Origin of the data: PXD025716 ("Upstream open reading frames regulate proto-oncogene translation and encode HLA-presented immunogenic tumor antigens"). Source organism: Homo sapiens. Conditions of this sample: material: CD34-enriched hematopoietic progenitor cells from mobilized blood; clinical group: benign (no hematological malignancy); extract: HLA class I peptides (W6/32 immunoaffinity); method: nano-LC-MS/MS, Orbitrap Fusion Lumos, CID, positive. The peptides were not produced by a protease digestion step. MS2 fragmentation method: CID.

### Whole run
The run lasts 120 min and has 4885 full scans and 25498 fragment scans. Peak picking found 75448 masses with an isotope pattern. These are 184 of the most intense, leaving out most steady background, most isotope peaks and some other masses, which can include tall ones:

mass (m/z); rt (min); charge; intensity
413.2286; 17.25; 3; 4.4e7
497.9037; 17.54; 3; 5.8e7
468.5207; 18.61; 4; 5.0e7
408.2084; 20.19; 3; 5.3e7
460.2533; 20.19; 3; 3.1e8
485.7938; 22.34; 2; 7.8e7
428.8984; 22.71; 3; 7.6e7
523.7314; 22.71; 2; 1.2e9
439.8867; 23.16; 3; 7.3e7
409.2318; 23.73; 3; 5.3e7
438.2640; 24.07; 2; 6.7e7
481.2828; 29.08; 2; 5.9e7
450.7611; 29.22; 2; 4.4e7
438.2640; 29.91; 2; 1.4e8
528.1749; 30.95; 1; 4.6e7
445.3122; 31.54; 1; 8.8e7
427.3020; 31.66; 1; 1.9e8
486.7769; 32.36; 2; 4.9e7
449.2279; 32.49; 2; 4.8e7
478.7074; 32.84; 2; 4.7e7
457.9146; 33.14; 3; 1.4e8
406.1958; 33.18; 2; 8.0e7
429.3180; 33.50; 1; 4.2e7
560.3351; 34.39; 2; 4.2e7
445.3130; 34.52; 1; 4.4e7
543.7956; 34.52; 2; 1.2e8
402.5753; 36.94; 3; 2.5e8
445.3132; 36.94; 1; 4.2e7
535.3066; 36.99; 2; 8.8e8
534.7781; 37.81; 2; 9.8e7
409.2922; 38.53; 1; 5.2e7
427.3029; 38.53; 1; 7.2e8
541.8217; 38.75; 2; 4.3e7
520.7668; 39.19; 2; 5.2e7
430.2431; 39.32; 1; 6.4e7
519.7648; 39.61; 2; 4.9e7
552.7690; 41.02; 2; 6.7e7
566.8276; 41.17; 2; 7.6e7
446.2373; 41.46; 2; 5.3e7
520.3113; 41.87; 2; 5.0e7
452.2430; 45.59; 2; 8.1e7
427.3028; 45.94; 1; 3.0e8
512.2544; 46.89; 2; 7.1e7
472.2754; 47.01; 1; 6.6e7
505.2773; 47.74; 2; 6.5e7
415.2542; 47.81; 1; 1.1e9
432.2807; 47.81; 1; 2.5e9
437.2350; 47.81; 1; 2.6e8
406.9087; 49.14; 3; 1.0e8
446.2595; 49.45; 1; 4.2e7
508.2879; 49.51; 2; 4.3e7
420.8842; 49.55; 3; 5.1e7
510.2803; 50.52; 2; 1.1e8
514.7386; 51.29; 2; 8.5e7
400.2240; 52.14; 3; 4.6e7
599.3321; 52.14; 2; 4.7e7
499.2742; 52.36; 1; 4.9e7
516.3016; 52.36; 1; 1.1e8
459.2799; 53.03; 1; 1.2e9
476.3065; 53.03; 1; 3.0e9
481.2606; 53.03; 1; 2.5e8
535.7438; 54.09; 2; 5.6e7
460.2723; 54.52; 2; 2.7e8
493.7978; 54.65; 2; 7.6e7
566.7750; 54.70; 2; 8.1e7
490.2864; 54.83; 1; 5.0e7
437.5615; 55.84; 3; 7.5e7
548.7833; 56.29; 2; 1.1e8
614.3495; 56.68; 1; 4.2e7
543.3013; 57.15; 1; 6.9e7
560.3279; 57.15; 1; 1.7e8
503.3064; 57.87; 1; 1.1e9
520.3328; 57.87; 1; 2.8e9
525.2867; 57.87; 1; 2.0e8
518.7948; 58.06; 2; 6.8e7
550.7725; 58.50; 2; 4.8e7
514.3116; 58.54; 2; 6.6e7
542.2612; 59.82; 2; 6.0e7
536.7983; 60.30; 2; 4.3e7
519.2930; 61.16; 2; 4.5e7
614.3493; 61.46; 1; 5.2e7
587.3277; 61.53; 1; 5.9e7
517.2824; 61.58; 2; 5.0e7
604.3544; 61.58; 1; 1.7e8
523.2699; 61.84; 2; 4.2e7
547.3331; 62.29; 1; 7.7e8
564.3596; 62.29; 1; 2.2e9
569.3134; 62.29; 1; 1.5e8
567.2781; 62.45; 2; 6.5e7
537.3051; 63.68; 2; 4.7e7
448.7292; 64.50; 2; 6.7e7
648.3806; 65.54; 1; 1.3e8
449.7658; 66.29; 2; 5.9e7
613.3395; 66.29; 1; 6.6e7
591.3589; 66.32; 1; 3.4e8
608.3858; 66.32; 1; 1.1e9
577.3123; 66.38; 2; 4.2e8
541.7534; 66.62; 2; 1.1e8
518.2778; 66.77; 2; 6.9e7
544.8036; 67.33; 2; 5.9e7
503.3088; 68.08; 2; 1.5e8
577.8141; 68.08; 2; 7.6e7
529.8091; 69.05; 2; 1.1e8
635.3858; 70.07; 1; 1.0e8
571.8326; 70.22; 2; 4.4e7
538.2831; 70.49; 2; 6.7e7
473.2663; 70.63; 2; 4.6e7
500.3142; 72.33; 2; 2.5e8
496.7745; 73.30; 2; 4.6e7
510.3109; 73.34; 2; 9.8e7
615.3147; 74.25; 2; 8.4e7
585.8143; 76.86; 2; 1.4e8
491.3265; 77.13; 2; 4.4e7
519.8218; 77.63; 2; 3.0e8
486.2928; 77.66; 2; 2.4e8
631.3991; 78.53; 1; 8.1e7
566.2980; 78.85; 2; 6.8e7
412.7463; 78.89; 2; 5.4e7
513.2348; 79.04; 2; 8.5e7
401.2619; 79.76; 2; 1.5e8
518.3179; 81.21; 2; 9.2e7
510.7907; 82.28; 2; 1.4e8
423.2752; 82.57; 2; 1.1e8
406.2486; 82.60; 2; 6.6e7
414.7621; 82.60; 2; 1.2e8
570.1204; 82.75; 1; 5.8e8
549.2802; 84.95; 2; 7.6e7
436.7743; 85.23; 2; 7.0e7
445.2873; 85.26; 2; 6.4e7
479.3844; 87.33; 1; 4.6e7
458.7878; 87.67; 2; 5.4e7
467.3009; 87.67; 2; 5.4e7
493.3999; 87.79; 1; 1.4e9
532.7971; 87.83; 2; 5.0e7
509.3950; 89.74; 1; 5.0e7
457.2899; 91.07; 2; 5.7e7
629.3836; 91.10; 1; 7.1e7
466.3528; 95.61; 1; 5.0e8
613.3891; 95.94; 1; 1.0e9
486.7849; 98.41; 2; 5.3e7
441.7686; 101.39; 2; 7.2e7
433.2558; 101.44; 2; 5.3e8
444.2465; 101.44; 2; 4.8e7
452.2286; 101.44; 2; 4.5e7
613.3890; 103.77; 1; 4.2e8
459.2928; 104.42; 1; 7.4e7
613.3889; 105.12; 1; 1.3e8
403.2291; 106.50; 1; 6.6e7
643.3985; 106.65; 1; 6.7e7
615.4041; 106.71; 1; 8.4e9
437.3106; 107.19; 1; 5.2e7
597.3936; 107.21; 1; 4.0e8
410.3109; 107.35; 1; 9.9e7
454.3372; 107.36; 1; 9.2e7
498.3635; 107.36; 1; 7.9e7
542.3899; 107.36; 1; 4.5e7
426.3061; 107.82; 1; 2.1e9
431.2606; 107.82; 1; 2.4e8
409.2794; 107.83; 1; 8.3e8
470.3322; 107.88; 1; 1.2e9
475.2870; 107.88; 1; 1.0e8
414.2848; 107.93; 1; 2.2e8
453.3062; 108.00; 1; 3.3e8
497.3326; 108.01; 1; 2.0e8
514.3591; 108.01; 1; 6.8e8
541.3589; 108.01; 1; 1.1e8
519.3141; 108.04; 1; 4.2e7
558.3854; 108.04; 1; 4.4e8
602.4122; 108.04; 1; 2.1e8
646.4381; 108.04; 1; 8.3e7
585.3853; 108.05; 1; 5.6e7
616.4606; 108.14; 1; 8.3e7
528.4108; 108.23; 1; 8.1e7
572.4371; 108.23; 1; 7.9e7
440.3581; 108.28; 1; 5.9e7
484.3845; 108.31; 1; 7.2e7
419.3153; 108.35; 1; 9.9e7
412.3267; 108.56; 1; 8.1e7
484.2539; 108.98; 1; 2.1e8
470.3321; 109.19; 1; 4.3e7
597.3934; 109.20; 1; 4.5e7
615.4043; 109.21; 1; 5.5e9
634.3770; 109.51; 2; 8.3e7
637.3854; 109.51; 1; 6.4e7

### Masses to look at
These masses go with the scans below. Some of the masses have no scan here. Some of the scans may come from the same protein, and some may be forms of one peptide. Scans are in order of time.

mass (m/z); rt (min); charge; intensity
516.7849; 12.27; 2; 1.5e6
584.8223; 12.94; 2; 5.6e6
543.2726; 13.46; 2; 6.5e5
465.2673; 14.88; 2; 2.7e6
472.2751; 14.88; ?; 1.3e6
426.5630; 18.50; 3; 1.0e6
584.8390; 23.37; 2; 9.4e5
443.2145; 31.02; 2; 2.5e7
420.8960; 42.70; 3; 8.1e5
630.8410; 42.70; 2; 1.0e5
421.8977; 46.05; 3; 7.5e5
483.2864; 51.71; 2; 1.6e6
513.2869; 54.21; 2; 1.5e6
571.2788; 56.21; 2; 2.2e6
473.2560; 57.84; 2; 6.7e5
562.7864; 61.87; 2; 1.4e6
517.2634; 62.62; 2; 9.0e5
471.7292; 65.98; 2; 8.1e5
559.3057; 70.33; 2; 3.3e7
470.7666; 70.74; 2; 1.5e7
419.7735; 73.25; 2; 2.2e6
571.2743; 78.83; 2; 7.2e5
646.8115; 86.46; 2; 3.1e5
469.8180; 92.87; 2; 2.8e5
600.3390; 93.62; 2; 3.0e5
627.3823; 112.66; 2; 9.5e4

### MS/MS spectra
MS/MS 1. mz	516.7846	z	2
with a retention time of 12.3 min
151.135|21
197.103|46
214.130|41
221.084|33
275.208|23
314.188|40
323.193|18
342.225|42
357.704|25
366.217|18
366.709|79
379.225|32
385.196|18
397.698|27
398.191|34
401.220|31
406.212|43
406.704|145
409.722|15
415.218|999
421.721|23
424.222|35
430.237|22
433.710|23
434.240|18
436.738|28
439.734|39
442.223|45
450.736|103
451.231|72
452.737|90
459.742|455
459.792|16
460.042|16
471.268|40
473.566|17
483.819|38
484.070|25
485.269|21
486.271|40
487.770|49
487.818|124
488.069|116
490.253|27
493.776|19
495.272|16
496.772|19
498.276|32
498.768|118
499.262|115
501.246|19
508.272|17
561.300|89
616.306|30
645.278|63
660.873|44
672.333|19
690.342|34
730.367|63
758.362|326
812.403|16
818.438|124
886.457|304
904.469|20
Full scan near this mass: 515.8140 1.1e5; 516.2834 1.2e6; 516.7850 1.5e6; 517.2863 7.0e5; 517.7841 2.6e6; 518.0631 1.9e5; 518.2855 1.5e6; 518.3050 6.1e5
Peak assignments: 275.21 is y2 +KK, 214.13 is b2 +GR, 385.20 is b4 +NG, 645.28 is b6 +EM, 758.36 is b7 +I, 886.46 is b8 +K, 401.22 is y7-H2O++, 197.10 is b2-NH3, 730.37 is a7, 508.27 is prec-NH3++
Best candidate: GRNGEMIKK [secure]

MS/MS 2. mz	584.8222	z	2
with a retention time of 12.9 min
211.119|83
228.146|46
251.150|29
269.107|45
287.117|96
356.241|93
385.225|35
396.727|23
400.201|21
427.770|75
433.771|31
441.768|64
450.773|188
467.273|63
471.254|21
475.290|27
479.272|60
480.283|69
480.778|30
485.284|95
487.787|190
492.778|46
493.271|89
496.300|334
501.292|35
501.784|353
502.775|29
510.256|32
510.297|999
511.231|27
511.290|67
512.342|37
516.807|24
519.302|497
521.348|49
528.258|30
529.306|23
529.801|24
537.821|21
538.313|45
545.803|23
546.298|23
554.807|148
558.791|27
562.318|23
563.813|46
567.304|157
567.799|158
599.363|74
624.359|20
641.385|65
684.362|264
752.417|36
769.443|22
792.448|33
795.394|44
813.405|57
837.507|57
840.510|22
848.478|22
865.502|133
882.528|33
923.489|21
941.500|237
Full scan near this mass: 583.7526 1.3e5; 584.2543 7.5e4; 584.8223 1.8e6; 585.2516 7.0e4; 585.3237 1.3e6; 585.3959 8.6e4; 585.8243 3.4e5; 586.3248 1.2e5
Peak assignments: 287.12 is y2 +HM, 400.20 is y3 +L, 528.26 is y4 +Q, 684.36 is y5 +R, 813.41 is y6 +E, 941.50 is y7 +K, 471.25 is y7++, 228.15 is b2 +AR, 356.24 is b3 +K, 485.28 is b4 +E, 641.39 is b5 +R, 769.44 is b6 +Q, 385.23 is b6++, 882.53 is b7 +L, 441.77 is b7++, 510.30 is b8++ +H, 269.11 is y2-H2O, 511.23 is y4-NH3, 795.39 is y6-H2O, 923.49 is y7-H2O, 211.12 is b2-NH3, 467.27 is b4-H2O, 624.36 is b5-NH3, 752.42 is b6-NH3, 865.50 is b7-NH3, 501.29 is b8-H2O++, 501.78 is b8-NH3++, 251.15 is int. LH
Best candidate: ARKERQLHM [secure]

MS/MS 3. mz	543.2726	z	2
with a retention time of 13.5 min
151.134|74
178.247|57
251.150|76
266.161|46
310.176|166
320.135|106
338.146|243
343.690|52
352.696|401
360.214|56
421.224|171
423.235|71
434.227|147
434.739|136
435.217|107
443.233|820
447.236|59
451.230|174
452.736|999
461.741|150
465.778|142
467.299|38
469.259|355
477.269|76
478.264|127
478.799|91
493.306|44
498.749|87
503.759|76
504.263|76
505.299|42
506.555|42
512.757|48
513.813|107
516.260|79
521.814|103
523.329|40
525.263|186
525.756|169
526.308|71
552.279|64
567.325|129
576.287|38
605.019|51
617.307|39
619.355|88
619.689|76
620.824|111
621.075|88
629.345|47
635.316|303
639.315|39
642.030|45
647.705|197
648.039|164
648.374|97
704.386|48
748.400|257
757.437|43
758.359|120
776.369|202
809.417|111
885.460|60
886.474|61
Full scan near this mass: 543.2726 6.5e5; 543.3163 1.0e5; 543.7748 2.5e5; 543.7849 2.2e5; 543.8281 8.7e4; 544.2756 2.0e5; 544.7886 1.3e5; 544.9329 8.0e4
Peak assignments: 310.18 is y2 +KY, 447.24 is y3 +H, 635.32 is y5 +TS, 748.40 is y6 +L, 885.46 is y7 +H, 443.23 is y7++, 338.15 is b3 +AEH, 451.23 is b4 +L, 552.28 is b5 +T, 639.32 is b6 +S, 776.37 is b7 +H, 452.74 is b8++ +K, 516.26 is y4-H2O, 617.31 is y5-H2O, 434.23 is y7-H2O++, 498.75 is y8-H2O++, 320.14 is b3-H2O, 758.36 is b7-H2O, 423.24 is a4, 251.15 is int. HL, 266.16 is int. HK
Best candidate: AEHLTSHKY [secure]

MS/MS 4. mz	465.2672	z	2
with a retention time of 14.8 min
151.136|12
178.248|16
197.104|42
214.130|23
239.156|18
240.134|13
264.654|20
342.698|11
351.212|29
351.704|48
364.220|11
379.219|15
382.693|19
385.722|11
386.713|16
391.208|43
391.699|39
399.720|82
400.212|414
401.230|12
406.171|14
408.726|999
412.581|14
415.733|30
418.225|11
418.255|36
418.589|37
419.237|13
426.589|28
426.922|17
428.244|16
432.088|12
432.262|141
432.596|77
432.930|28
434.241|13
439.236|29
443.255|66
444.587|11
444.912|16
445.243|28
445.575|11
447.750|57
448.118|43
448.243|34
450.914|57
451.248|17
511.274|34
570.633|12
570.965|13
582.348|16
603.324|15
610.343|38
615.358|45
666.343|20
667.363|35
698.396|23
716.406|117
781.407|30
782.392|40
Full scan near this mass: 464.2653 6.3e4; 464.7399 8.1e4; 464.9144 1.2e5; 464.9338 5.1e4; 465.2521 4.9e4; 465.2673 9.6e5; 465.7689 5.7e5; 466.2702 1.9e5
Peak assignments: 615.36 is y6, 716.41 is y7 +T, 214.13 is b2 +GR, 264.65 is b5++ +TGR, 342.70 is b7++ +VG, 399.72 is b8++ +N, 698.40 is y7-H2O, 428.24 is y8-NH3++, 197.10 is b2-NH3, 511.27 is b5-NH3, 610.34 is b6-NH3, 667.36 is b7-NH3, 781.41 is b8-NH3, 391.21 is b8-NH3++
Best candidate: GRTGRVGNL [secure]

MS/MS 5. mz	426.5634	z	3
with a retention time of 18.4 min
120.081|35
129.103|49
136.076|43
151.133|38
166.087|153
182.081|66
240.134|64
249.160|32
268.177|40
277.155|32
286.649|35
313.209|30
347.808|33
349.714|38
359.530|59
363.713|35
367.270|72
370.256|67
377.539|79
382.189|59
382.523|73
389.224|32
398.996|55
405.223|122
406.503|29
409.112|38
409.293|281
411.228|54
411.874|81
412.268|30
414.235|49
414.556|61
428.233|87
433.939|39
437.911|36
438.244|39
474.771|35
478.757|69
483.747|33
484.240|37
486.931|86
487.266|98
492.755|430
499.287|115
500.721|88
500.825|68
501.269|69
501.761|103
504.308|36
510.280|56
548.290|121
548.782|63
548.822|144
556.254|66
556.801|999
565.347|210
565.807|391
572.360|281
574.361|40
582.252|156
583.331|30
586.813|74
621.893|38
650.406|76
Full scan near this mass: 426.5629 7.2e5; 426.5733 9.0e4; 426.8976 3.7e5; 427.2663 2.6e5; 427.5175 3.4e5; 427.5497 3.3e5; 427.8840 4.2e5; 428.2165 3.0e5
Peak assignments: 166.09 is y1 +F, 313.21 is b2 +RR, 363.71 is b5++ +HLY, 428.23 is b6++ +E, 492.76 is b7++ +E, 556.80 is b8++ +K, 277.16 is y2-NH3, 483.75 is b7-H2O++, 484.24 is b7-NH3++, 548.29 is b8-NH3++, 120.08 is imm F, 136.08 is imm Y
Best candidate: RRHLYEEKF [secure]

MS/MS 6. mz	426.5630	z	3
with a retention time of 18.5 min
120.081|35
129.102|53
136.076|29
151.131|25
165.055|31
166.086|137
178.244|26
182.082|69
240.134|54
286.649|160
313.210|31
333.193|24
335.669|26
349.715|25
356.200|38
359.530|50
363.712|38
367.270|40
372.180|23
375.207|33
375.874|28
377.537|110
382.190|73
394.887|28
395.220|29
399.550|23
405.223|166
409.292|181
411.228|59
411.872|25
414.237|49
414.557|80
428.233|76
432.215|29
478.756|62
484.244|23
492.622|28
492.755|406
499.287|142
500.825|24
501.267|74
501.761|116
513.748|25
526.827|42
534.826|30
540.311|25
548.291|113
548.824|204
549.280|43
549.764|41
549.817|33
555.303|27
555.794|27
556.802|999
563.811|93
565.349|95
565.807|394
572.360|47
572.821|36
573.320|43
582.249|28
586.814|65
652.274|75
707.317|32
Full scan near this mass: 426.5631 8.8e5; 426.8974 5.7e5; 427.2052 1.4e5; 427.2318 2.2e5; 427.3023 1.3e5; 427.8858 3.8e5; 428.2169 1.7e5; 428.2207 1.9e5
Same precursor as scan 5 and at about the same time. Recurring here: that scan's b2, b5++, b6++, b7++, b8++ and y1.
Peak assignments: 166.09 is y1 +F, 313.21 is b2 +RR, 363.71 is b5++ +HLY, 428.23 is b6++ +E, 492.76 is b7++ +E, 556.80 is b8++ +K, 484.24 is b7-NH3++, 548.29 is b8-NH3++, 120.08 is imm F, 136.08 is imm Y
Best candidate: RRHLYEEKF [secure]

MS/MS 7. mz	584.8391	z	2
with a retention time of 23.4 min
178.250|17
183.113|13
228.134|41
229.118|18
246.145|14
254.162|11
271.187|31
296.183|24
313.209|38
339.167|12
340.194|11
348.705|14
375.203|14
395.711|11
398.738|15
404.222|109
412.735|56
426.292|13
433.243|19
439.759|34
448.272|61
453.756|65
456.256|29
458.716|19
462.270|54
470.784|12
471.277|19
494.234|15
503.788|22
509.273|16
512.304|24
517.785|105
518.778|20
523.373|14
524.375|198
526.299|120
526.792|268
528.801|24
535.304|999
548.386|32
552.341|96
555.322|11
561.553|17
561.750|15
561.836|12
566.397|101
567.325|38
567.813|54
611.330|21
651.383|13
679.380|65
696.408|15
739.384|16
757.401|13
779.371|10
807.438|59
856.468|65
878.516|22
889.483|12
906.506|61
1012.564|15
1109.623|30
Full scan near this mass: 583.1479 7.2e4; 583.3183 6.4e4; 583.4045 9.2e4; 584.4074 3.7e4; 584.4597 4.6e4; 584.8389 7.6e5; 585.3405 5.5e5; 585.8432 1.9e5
Peak assignments: 246.15 is y2 +QV, 856.47 is y7, 1012.56 is y8 +R, 313.21 is b2 +RR, 696.41 is b5 +HFV, 348.71 is b5++, 412.74 is b6++ +Q, 462.27 is b7++ +V, 526.30 is b8++ +Q, 228.13 is y2-H2O, 229.12 is y2-NH3, 296.18 is b2-NH3, 433.24 is b3-NH3, 679.38 is b5-NH3, 340.19 is b5-NH3++, 807.44 is b6-NH3, 404.22 is b6-NH3++, 906.51 is b7-NH3, 453.76 is b7-NH3++, 517.79 is b8-NH3++, 375.20 is int. FVQ
Best candidate: RRHFVQVQV [secure]

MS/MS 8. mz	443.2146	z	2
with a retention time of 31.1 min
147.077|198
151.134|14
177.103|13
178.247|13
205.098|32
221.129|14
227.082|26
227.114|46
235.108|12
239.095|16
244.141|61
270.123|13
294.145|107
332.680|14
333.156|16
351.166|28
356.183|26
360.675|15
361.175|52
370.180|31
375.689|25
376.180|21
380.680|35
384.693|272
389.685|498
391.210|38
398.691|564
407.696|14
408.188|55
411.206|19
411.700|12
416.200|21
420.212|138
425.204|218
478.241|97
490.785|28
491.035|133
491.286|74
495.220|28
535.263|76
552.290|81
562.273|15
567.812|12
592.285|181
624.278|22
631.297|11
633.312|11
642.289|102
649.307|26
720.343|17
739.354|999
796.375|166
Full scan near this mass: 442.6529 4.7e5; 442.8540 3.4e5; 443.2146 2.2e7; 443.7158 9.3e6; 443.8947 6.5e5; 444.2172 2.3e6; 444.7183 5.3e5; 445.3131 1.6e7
Peak assignments: 147.08 is y2 +GA, 294.15 is y3 +F, 351.17 is y4 +G, 408.19 is y5 +G, 495.22 is y6 +S, 642.29 is y7 +F, 244.14 is b2 +SR, 391.21 is b3 +F, 478.24 is b4 +S, 535.26 is b5 +G, 592.29 is b6 +G, 739.35 is b7 +F, 370.18 is b7++, 796.38 is b8 +G, 398.69 is b8++, 333.16 is y4-H2O, 624.28 is y7-H2O, 227.11 is b2-NH3, 361.18 is b7-H2O++, 389.69 is b8-H2O++, 177.10 is int. GF-CO, 205.10 is int. GF, 235.11 is int. FS
Best candidate: SRFSGGFGA [secure]

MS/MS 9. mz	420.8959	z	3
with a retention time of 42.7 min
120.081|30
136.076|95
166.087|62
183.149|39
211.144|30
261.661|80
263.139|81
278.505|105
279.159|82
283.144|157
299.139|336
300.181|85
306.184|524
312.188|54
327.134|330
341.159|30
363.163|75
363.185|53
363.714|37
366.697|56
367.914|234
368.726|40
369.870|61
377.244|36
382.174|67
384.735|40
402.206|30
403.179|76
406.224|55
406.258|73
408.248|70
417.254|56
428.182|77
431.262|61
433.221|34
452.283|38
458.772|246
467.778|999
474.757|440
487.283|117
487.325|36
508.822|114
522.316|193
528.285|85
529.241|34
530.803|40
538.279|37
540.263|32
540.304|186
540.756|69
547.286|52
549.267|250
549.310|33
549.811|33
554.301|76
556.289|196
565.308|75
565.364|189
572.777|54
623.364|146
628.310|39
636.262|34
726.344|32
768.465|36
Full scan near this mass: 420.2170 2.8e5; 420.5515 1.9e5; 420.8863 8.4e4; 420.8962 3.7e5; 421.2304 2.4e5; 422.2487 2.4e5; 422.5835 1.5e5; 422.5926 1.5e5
Peak assignments: 522.32 is y4, 261.66 is y4++, 623.36 is y5 +T, 312.19 is y5++, 368.73 is y6++ +I, 417.25 is y7++ +P, 278.51 is y7+++, 467.78 is y8++ +T, 549.31 is y9++ +Y, 327.13 is b2 +YY, 428.18 is b3 +T, 408.25 is y7-H2O++, 458.77 is y8-H2O++, 540.30 is y9-H2O++, 299.14 is a2, 183.15 is int. PI-CO, 211.14 is int. PI, 136.08 is imm Y, 549.81 is y9++ iso1
Best candidate: YYTPITPHLR [secure]

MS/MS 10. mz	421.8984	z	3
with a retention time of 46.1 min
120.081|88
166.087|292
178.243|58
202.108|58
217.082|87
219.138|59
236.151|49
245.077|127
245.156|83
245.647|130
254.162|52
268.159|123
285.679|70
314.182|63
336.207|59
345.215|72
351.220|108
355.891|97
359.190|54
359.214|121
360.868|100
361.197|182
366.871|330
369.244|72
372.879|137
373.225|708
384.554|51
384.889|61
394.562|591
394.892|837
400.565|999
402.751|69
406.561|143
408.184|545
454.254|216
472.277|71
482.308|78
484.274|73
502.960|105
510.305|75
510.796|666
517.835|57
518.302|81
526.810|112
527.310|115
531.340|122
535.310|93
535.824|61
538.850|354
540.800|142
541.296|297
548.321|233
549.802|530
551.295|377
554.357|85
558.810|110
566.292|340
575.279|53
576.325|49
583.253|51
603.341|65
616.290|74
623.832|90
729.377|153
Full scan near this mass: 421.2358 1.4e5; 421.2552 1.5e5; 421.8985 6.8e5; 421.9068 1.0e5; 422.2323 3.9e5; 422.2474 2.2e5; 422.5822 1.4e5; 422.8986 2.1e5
Peak assignments: 166.09 is y1 +F, 616.29 is y4 +RFM(+15.99), 729.38 is y5 +L, 535.31 is b4, 268.16 is b4++, 402.75 is b6++ +LR, 549.80 is b8++ +FM(+15.99), 540.80 is b8-H2O++, 400.57 is prec-CH4SO+++, 120.08 is imm F
Best candidate: QRIHLRFM(+15.99)F [secure]

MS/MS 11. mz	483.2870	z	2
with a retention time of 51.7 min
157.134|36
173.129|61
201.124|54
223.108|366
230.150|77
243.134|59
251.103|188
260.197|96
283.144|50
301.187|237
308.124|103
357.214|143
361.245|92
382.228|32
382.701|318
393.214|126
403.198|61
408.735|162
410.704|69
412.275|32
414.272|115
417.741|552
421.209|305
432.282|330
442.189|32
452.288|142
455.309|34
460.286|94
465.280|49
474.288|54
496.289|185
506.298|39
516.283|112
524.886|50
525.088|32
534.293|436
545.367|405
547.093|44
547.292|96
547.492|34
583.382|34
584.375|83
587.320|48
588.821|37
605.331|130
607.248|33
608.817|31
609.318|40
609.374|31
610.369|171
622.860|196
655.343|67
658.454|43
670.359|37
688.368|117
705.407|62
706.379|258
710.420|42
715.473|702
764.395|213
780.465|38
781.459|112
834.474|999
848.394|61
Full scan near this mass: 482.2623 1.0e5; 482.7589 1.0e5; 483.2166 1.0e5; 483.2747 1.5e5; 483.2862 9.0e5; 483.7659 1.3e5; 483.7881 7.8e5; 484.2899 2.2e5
Peak assignments: 260.20 is y2 +KI, 361.25 is y3 +T, 432.28 is y4 +A, 545.37 is y5 +I, 658.45 is y6 +L, 715.47 is y7 +G, 251.10 is b2 +SY, 308.12 is b3 +G, 421.21 is b4 +L, 534.29 is b5 +I, 605.33 is b6 +A, 706.38 is b7 +T, 834.47 is b8 +K, 417.74 is b8++, 414.27 is y4-H2O, 403.20 is b4-H2O, 516.28 is b5-H2O, 587.32 is b6-H2O, 688.37 is b7-H2O, 408.74 is b8-H2O++, 223.11 is a2, 393.21 is a4, 506.30 is a5, 230.15 is int. TK, 301.19 is int. ATK
Best candidate: SYGLIATKI [secure]
Likely co-fragmented peptide: ALATLIHQV (2+, m/z 483.29): 357.21 is b4, 496.29 is y4, 583.38 is b6, 609.37 is y5, 710.42 is y6, 781.46 is y7

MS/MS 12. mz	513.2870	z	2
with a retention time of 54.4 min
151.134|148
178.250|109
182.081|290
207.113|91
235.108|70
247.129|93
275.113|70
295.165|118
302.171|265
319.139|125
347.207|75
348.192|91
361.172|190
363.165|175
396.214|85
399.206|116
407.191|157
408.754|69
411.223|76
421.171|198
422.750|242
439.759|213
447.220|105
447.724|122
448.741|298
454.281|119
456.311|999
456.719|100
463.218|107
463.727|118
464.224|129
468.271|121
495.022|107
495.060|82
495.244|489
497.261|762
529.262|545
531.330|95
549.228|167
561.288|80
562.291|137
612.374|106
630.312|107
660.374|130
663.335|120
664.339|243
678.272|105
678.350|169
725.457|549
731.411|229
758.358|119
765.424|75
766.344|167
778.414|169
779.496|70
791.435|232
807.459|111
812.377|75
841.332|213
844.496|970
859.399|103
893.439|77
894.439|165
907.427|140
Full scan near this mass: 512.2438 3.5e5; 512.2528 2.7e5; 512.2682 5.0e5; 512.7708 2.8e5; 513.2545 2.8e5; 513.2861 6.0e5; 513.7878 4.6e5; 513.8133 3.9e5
Peak assignments: 182.08 is y1 +Y, 295.17 is y2 +L, 495.24 is y4 +EA, 807.46 is y7 +KLA, 439.76 is y8++ +A, 347.21 is b3 +FAK, 531.33 is b5 +LA, 660.37 is b6 +E, 731.41 is b7 +A, 844.50 is b8 +L, 422.75 is b8++, 348.19 is y3-H2O
Best candidate: FAKLAEALY [secure]
Likely co-fragmented peptide: GLYETVNEV (2+, m/z 512.25): 247.13 is y2, 361.17 is y3, 463.22 is b4, 561.29 is y5, 663.34 is b6

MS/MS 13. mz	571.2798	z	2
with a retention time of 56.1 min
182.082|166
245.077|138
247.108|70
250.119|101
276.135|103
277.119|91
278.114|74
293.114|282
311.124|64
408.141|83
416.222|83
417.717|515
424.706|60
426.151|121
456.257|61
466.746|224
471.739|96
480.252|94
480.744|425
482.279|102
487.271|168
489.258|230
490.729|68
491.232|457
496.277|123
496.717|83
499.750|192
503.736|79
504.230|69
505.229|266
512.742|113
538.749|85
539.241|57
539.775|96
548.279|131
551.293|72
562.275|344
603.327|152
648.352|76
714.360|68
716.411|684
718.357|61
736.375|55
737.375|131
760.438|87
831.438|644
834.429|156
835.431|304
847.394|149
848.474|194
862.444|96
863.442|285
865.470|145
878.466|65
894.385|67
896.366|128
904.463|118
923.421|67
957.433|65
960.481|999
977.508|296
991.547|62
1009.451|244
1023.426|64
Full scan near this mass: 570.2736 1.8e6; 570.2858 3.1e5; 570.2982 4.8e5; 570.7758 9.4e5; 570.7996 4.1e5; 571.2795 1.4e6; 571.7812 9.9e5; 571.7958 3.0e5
Peak assignments: 182.08 is y1 +Y, 311.12 is y2 +E, 426.15 is y3 +D, 539.24 is y4 +L, 957.43 is y7 +RDF, 456.26 is b4, 603.33 is b5 +F, 716.41 is b6 +L, 831.44 is b7 +D, 416.22 is b7++, 960.48 is b8 +E, 480.74 is b8++, 293.11 is y2-H2O, 408.14 is y3-H2O, 471.74 is b8-H2O++, 562.28 is prec-H2O++, 505.23 is int. FLDE
Best candidate: LARDFLDEY [secure]

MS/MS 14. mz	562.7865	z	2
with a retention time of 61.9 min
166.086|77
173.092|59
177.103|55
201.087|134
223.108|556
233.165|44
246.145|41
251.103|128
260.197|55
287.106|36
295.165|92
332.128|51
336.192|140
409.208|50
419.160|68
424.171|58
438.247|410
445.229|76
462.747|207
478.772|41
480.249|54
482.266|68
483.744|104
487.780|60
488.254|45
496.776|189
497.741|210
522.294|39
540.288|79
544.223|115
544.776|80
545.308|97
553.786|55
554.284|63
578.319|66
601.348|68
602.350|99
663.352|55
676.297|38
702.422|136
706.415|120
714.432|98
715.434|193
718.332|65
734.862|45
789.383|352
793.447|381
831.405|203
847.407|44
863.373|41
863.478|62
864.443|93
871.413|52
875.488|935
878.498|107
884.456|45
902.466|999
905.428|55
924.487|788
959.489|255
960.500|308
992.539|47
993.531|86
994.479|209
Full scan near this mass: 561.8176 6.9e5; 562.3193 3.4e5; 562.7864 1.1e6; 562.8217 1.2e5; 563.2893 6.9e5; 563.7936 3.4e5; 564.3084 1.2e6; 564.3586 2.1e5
Peak assignments: 166.09 is y1 +F, 223.11 is y2 +G, 336.19 is y3 +L, 578.32 is y5 +EL, 706.42 is y6 +K, 793.45 is y7 +S, 924.49 is y8 +M, 462.75 is y8++, 201.09 is b2 +AE, 332.13 is b3 +M, 419.16 is b4 +S, 676.30 is b6 +KE, 789.38 is b7 +L, 902.47 is b8 +L, 959.49 is b9 +G, 480.25 is b9++, 884.46 is b8-H2O, 173.09 is a2, 553.79 is prec-H2O++, 554.28 is prec-H2O++ iso1, 960.50 is b9 iso1
Best candidate: AEMSKELLGF [secure]

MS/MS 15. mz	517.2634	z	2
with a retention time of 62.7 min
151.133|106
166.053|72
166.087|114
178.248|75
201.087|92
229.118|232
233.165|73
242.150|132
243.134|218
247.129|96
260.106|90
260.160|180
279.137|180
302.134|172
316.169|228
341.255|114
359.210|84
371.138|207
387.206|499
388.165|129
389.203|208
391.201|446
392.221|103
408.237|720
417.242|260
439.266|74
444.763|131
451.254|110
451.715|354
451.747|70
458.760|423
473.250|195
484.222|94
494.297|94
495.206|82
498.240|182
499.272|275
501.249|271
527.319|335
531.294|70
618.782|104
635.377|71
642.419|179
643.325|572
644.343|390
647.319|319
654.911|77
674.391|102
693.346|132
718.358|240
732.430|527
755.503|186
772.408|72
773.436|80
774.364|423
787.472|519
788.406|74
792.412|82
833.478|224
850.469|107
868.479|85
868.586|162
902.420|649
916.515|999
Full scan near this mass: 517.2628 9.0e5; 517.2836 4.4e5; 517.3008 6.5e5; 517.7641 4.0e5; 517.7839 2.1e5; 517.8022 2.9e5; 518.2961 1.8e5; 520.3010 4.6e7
Peak assignments: 260.16 is y2 +QL, 391.20 is y3 +M, 647.32 is y5 +QQ, 718.36 is y6 +A, 316.17 is b3 +AML, 387.21 is b4 +A, 643.33 is b6 +QQ, 774.36 is b7 +M, 902.42 is b8 +Q, 242.15 is y2-H2O, 243.13 is y2-NH3, 501.25 is y4-H2O, 498.24 is b5-NH3, 359.21 is a4, 388.17 is int. QQM
Best candidate: AMLAQQMQL [secure]
Likely co-fragmented peptide: KLVGEFLEV (2+, m/z 517.30): 247.13 is y2, 341.26 is b3, 527.32 is b5, 674.39 is b6, 693.35 is y6, 787.47 is b7, 792.41 is y7, 916.52 is b8

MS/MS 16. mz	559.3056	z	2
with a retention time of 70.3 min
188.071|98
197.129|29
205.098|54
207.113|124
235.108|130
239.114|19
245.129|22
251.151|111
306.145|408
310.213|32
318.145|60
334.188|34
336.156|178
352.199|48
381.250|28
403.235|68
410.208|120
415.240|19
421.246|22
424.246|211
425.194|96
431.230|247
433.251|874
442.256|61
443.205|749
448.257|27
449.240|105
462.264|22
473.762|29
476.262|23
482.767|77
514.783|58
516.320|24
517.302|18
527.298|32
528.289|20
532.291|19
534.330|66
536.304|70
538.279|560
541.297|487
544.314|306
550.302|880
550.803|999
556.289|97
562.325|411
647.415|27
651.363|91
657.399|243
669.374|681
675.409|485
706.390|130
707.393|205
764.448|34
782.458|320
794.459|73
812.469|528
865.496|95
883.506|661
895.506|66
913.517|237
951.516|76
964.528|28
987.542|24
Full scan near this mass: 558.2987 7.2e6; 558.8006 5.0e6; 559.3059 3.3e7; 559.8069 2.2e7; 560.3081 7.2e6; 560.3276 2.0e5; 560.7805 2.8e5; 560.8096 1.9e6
Peak assignments: 205.10 is y1 +W, 306.15 is y2 +T, 443.21 is y3 +H, 556.29 is y4 +L, 669.37 is y5 +L, 782.46 is y6 +L, 883.51 is y7 +T, 442.26 is y7++, 235.11 is b2 +AY, 336.16 is b3 +T, 449.24 is b4 +L, 562.33 is b5 +L, 675.41 is b6 +L, 812.47 is b7 +H, 913.52 is b8 +T, 425.19 is y3-H2O, 538.28 is y4-H2O, 651.36 is y5-H2O, 764.45 is y6-H2O, 865.50 is y7-H2O, 433.25 is y7-H2O++, 514.78 is y8-H2O++, 318.15 is b3-H2O, 431.23 is b4-H2O, 544.31 is b5-H2O, 657.40 is b6-H2O, 794.46 is b7-H2O, 895.51 is b8-H2O, 448.26 is b8-H2O++, 207.11 is a2, 421.25 is a4, 534.33 is a5, 647.42 is a6, 550.30 is prec-H2O++, 239.11 is int. HT, 251.15 is int. LH, 334.19 is int. LHT-H2O, 352.20 is int. LHT, 550.80 is prec-H2O++ iso1
Best candidate: AYTLLLHTW [secure]

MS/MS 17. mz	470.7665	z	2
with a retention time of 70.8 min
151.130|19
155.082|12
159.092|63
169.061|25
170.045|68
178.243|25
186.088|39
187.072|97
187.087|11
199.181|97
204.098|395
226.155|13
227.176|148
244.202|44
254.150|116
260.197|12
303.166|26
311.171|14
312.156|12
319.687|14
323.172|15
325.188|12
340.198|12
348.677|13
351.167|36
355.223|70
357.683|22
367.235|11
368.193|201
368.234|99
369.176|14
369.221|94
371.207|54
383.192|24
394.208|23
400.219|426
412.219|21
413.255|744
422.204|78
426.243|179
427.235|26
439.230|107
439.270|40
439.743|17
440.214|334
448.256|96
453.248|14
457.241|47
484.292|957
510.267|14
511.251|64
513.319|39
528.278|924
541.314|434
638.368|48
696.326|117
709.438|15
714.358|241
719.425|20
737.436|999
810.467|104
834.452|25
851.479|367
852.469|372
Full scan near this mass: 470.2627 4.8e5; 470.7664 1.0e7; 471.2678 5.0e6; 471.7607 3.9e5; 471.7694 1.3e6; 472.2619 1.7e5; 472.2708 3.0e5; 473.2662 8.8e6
Peak assignments: 204.10 is y2 +NA, 303.17 is y3 +V, 400.22 is y4 +P, 457.24 is y5 +G, 528.28 is y6 +A, 714.36 is y7 +W, 227.18 is b2 +LL, 413.26 is b3 +W, 484.29 is b4 +A, 541.31 is b5 +G, 638.37 is b6 +P, 737.44 is b7 +V, 851.48 is b8 +N, 186.09 is y2-H2O, 187.07 is y2-NH3, 383.19 is y4-NH3, 440.21 is y5-NH3, 511.25 is y6-NH3, 719.43 is b7-H2O, 834.45 is b8-NH3, 199.18 is a2, 513.32 is a5, 709.44 is a7, 155.08 is int. GP, 254.15 is int. GPV, 311.17 is int. PVN, 325.19 is int. AGPV, 368.19 is int. GPVN, 371.21 is int. LWA, 159.09 is imm W
Best candidate: LLWAGPVNA [secure]

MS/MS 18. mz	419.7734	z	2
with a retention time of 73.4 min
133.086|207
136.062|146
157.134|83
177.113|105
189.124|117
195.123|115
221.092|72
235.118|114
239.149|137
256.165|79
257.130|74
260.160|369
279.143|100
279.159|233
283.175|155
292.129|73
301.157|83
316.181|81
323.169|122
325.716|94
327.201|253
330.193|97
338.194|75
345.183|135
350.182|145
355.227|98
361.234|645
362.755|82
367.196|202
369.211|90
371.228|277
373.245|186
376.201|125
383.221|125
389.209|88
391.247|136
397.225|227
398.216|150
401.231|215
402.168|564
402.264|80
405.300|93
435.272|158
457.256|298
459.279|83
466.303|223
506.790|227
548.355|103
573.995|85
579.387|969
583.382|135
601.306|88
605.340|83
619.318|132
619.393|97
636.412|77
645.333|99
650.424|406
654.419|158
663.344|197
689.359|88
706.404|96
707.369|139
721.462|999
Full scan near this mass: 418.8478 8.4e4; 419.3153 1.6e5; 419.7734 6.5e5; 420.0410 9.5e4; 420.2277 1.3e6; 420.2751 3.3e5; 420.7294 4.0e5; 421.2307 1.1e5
Peak assignments: 189.12 is y2 +AV, 260.16 is y3 +A, 373.25 is y4 +I, 583.38 is y6 +PI, 654.42 is y7 +A, 256.17 is b3 +AIA, 466.30 is b5 +PI, 579.39 is b6 +I, 650.42 is b7 +A, 721.46 is b8 +A, 157.13 is a2
Best candidate: AIAPIIAAV [secure]

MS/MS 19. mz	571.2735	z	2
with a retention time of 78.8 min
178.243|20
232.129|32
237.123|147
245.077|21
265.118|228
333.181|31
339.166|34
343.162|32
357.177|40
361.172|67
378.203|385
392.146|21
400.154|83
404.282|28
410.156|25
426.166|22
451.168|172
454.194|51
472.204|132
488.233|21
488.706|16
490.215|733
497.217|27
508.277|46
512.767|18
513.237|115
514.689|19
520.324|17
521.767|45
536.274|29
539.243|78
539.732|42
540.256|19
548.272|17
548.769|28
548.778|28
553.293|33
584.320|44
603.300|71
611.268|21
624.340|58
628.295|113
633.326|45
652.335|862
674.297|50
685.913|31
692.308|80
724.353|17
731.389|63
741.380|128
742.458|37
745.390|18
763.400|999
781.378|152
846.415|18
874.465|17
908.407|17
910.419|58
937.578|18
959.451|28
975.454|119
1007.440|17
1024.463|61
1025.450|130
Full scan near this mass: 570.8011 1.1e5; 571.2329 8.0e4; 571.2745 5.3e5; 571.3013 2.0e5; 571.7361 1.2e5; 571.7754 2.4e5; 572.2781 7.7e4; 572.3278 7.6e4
Peak assignments: 232.13 is y2 +NV, 361.17 is y3 +E, 490.22 is y4 +E, 603.30 is y5 +I, 426.17 is b3 +YFD, 652.34 is b5 +LI, 781.38 is b6 +E, 910.42 is b7 +E, 1024.46 is b8 +N, 343.16 is y3-H2O, 472.20 is y4-H2O, 1007.44 is b8-NH3, 624.34 is a5
Best candidate: YFDLIEENV [secure]
Likely co-fragmented peptide: TYIPGTQITF (2+, m/z 570.80): 265.12 is b2, 378.20 is b3, 508.28 is y4, 633.33 is b6, 763.40 is y7, 874.47 is b8

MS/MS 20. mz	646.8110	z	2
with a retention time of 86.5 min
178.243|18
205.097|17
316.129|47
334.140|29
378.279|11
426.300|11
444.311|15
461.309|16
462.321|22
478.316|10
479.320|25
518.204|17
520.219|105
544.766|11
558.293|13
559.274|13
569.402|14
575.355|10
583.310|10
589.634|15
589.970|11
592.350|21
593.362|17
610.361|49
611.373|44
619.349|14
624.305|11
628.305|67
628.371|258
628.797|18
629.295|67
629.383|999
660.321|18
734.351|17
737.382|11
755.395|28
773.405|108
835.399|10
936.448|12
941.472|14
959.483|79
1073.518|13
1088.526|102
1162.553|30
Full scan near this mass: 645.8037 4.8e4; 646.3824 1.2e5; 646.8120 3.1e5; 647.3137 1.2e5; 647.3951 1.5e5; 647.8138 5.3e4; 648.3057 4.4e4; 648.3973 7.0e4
Peak assignments: 205.10 is y1 +W, 334.14 is y2 +E, 520.22 is y3 +W, 734.35 is y5 +TL, 835.40 is y6 +T, 936.45 is y7 +T, 559.27 is b5, 660.32 is b6 +T, 773.41 is b7 +L, 959.48 is b8 +W, 1088.53 is b9 +E, 316.13 is y2-H2O, 755.40 is b7-H2O, 941.47 is b8-H2O
Best candidate: QEVTTTLWEW [secure]

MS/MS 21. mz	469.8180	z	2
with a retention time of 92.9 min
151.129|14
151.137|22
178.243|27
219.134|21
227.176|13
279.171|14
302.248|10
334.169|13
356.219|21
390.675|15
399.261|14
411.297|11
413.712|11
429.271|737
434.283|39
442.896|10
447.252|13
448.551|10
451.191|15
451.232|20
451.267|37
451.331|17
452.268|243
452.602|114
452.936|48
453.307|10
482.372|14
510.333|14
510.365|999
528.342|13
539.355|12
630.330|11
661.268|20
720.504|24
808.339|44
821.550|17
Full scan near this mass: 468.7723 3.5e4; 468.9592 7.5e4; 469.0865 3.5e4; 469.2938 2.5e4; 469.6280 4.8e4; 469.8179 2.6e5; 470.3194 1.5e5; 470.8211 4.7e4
Peak assignments: 219.13 is y2 +TV, 429.27 is y4 +PI, 528.34 is y5 +V, 227.18 is b2 +LL, 411.30 is b4 +LA, 510.37 is b5 +V, 720.50 is b7 +PI, 821.55 is b8 +T, 510.33 is y5-H2O, 482.37 is a5
Best candidate: LLLAVPITV [secure]

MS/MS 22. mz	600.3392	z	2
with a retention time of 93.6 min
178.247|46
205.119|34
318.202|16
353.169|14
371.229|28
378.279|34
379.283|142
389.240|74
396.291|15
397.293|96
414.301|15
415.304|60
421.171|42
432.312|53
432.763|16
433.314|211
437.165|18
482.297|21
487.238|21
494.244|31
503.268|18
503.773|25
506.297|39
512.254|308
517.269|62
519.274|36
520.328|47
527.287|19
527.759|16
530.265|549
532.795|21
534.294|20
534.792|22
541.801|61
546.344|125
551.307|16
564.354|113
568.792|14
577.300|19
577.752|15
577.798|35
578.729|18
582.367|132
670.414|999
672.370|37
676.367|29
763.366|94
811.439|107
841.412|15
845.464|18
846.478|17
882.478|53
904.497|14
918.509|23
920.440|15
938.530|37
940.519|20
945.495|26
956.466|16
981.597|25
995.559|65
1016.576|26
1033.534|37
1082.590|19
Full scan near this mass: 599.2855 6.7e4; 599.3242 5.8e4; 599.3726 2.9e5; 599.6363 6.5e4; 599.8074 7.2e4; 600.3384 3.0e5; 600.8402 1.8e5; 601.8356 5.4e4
Peak assignments: 205.12 is y2 +SV, 318.20 is y3 +L, 389.24 is y4 +A, 670.41 is y7 +PAL, 981.60 is y10 +PTI, 530.27 is b5, 811.44 is b8 +PAL, 882.48 is b9 +A, 995.56 is b10 +L, 1082.59 is b11 +S, 371.23 is y4-H2O, 512.25 is b5-H2O
Best candidate: SMPTIPALALSV [secure]

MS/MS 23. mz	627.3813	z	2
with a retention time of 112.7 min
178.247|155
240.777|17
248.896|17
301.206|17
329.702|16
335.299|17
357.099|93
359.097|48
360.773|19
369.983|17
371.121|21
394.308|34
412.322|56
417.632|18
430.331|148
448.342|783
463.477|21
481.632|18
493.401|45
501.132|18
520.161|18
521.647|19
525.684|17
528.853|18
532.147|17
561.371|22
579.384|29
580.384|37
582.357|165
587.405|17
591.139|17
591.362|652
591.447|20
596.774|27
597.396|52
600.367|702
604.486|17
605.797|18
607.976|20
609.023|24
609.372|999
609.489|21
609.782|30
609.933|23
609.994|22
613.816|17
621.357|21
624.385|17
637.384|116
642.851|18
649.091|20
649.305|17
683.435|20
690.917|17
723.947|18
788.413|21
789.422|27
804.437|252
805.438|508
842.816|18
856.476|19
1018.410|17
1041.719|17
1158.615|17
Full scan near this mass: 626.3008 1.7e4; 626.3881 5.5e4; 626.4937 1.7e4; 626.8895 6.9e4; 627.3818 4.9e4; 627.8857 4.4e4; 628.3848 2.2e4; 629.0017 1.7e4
Peak assignments: no ion series assigned
Best candidate: not identified

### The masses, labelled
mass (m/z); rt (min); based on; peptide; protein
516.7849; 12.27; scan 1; GRNGEMIKK; FUBP3 (or a close relative)
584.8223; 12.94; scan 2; ARKERQLHM; LEF1 (or a close relative)
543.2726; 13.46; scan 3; AEHLTSHKY; MBNL1
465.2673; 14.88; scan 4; GRTGRVGNL; DDX3X (or a close relative)
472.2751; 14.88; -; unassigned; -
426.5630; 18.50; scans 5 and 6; RRHLYEEKF; SETD2
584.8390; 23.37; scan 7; RRHFVQVQV; XPO1
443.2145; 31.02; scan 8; SRFSGGFGA; DDX3X
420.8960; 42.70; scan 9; YYTPITPHLR; PTBP3
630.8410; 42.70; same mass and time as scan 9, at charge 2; YYTPITPHLR; PTBP3
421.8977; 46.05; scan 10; QRIHLRFM(+15.99)F; DOCK2
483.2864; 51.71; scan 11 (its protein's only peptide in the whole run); SYGLIATKI; FPR1 (rests on one peptide)
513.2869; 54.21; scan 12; FAKLAEALY; SNW1
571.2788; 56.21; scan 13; LARDFLDEY; DDX3X (or a close relative)
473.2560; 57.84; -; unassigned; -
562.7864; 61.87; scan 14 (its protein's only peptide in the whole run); AEMSKELLGF; MCEMP1 (rests on one peptide)
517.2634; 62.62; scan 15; AMLAQQMQL; MBNL1
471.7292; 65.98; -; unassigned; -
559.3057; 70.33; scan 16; AYTLLLHTW; DOCK2
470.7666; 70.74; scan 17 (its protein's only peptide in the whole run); LLWAGPVNA; TRBV6-2 (or a close relative) (rests on one peptide)
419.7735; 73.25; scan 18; AIAPIIAAV; ELAC2
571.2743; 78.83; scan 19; YFDLIEENV; SETD2
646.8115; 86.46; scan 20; QEVTTTLWEW; DOCK2
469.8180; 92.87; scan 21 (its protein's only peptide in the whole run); LLLAVPITV; LTB (rests on one peptide)
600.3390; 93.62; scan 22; SMPTIPALALSV; DOCK2
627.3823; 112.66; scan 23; unassigned; -

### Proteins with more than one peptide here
- Scans 3 and 15: 2 peptides of Muscleblind-like protein 1 (MBNL1, Q9NR56). These scans cover residues 94-102 and 376-384 of its 388 residues.
- Scans 4, 8 and 13: 3 peptides of ATP-dependent RNA helicase DDX3X (DDX3X, O00571). These scans cover residues 392-400, 530-538 and 591-599 of its 662 residues. 2 of the peptides could also come from a close relative.
- Scans 5, 6 and 19: 2 peptides of Histone-lysine N-methyltransferase SETD2 (SETD2, Q9BYW2). These scans cover residues 1109-1117 and 1472-1480 of its 2564 residues.
- Scans 10, 16, 20 and 22: 4 peptides of Dedicator of cytokinesis protein 2 (DOCK2, Q92608). These scans cover residues 89-98, 503-511, 1241-1249 and 1757-1768 of its 1830 residues.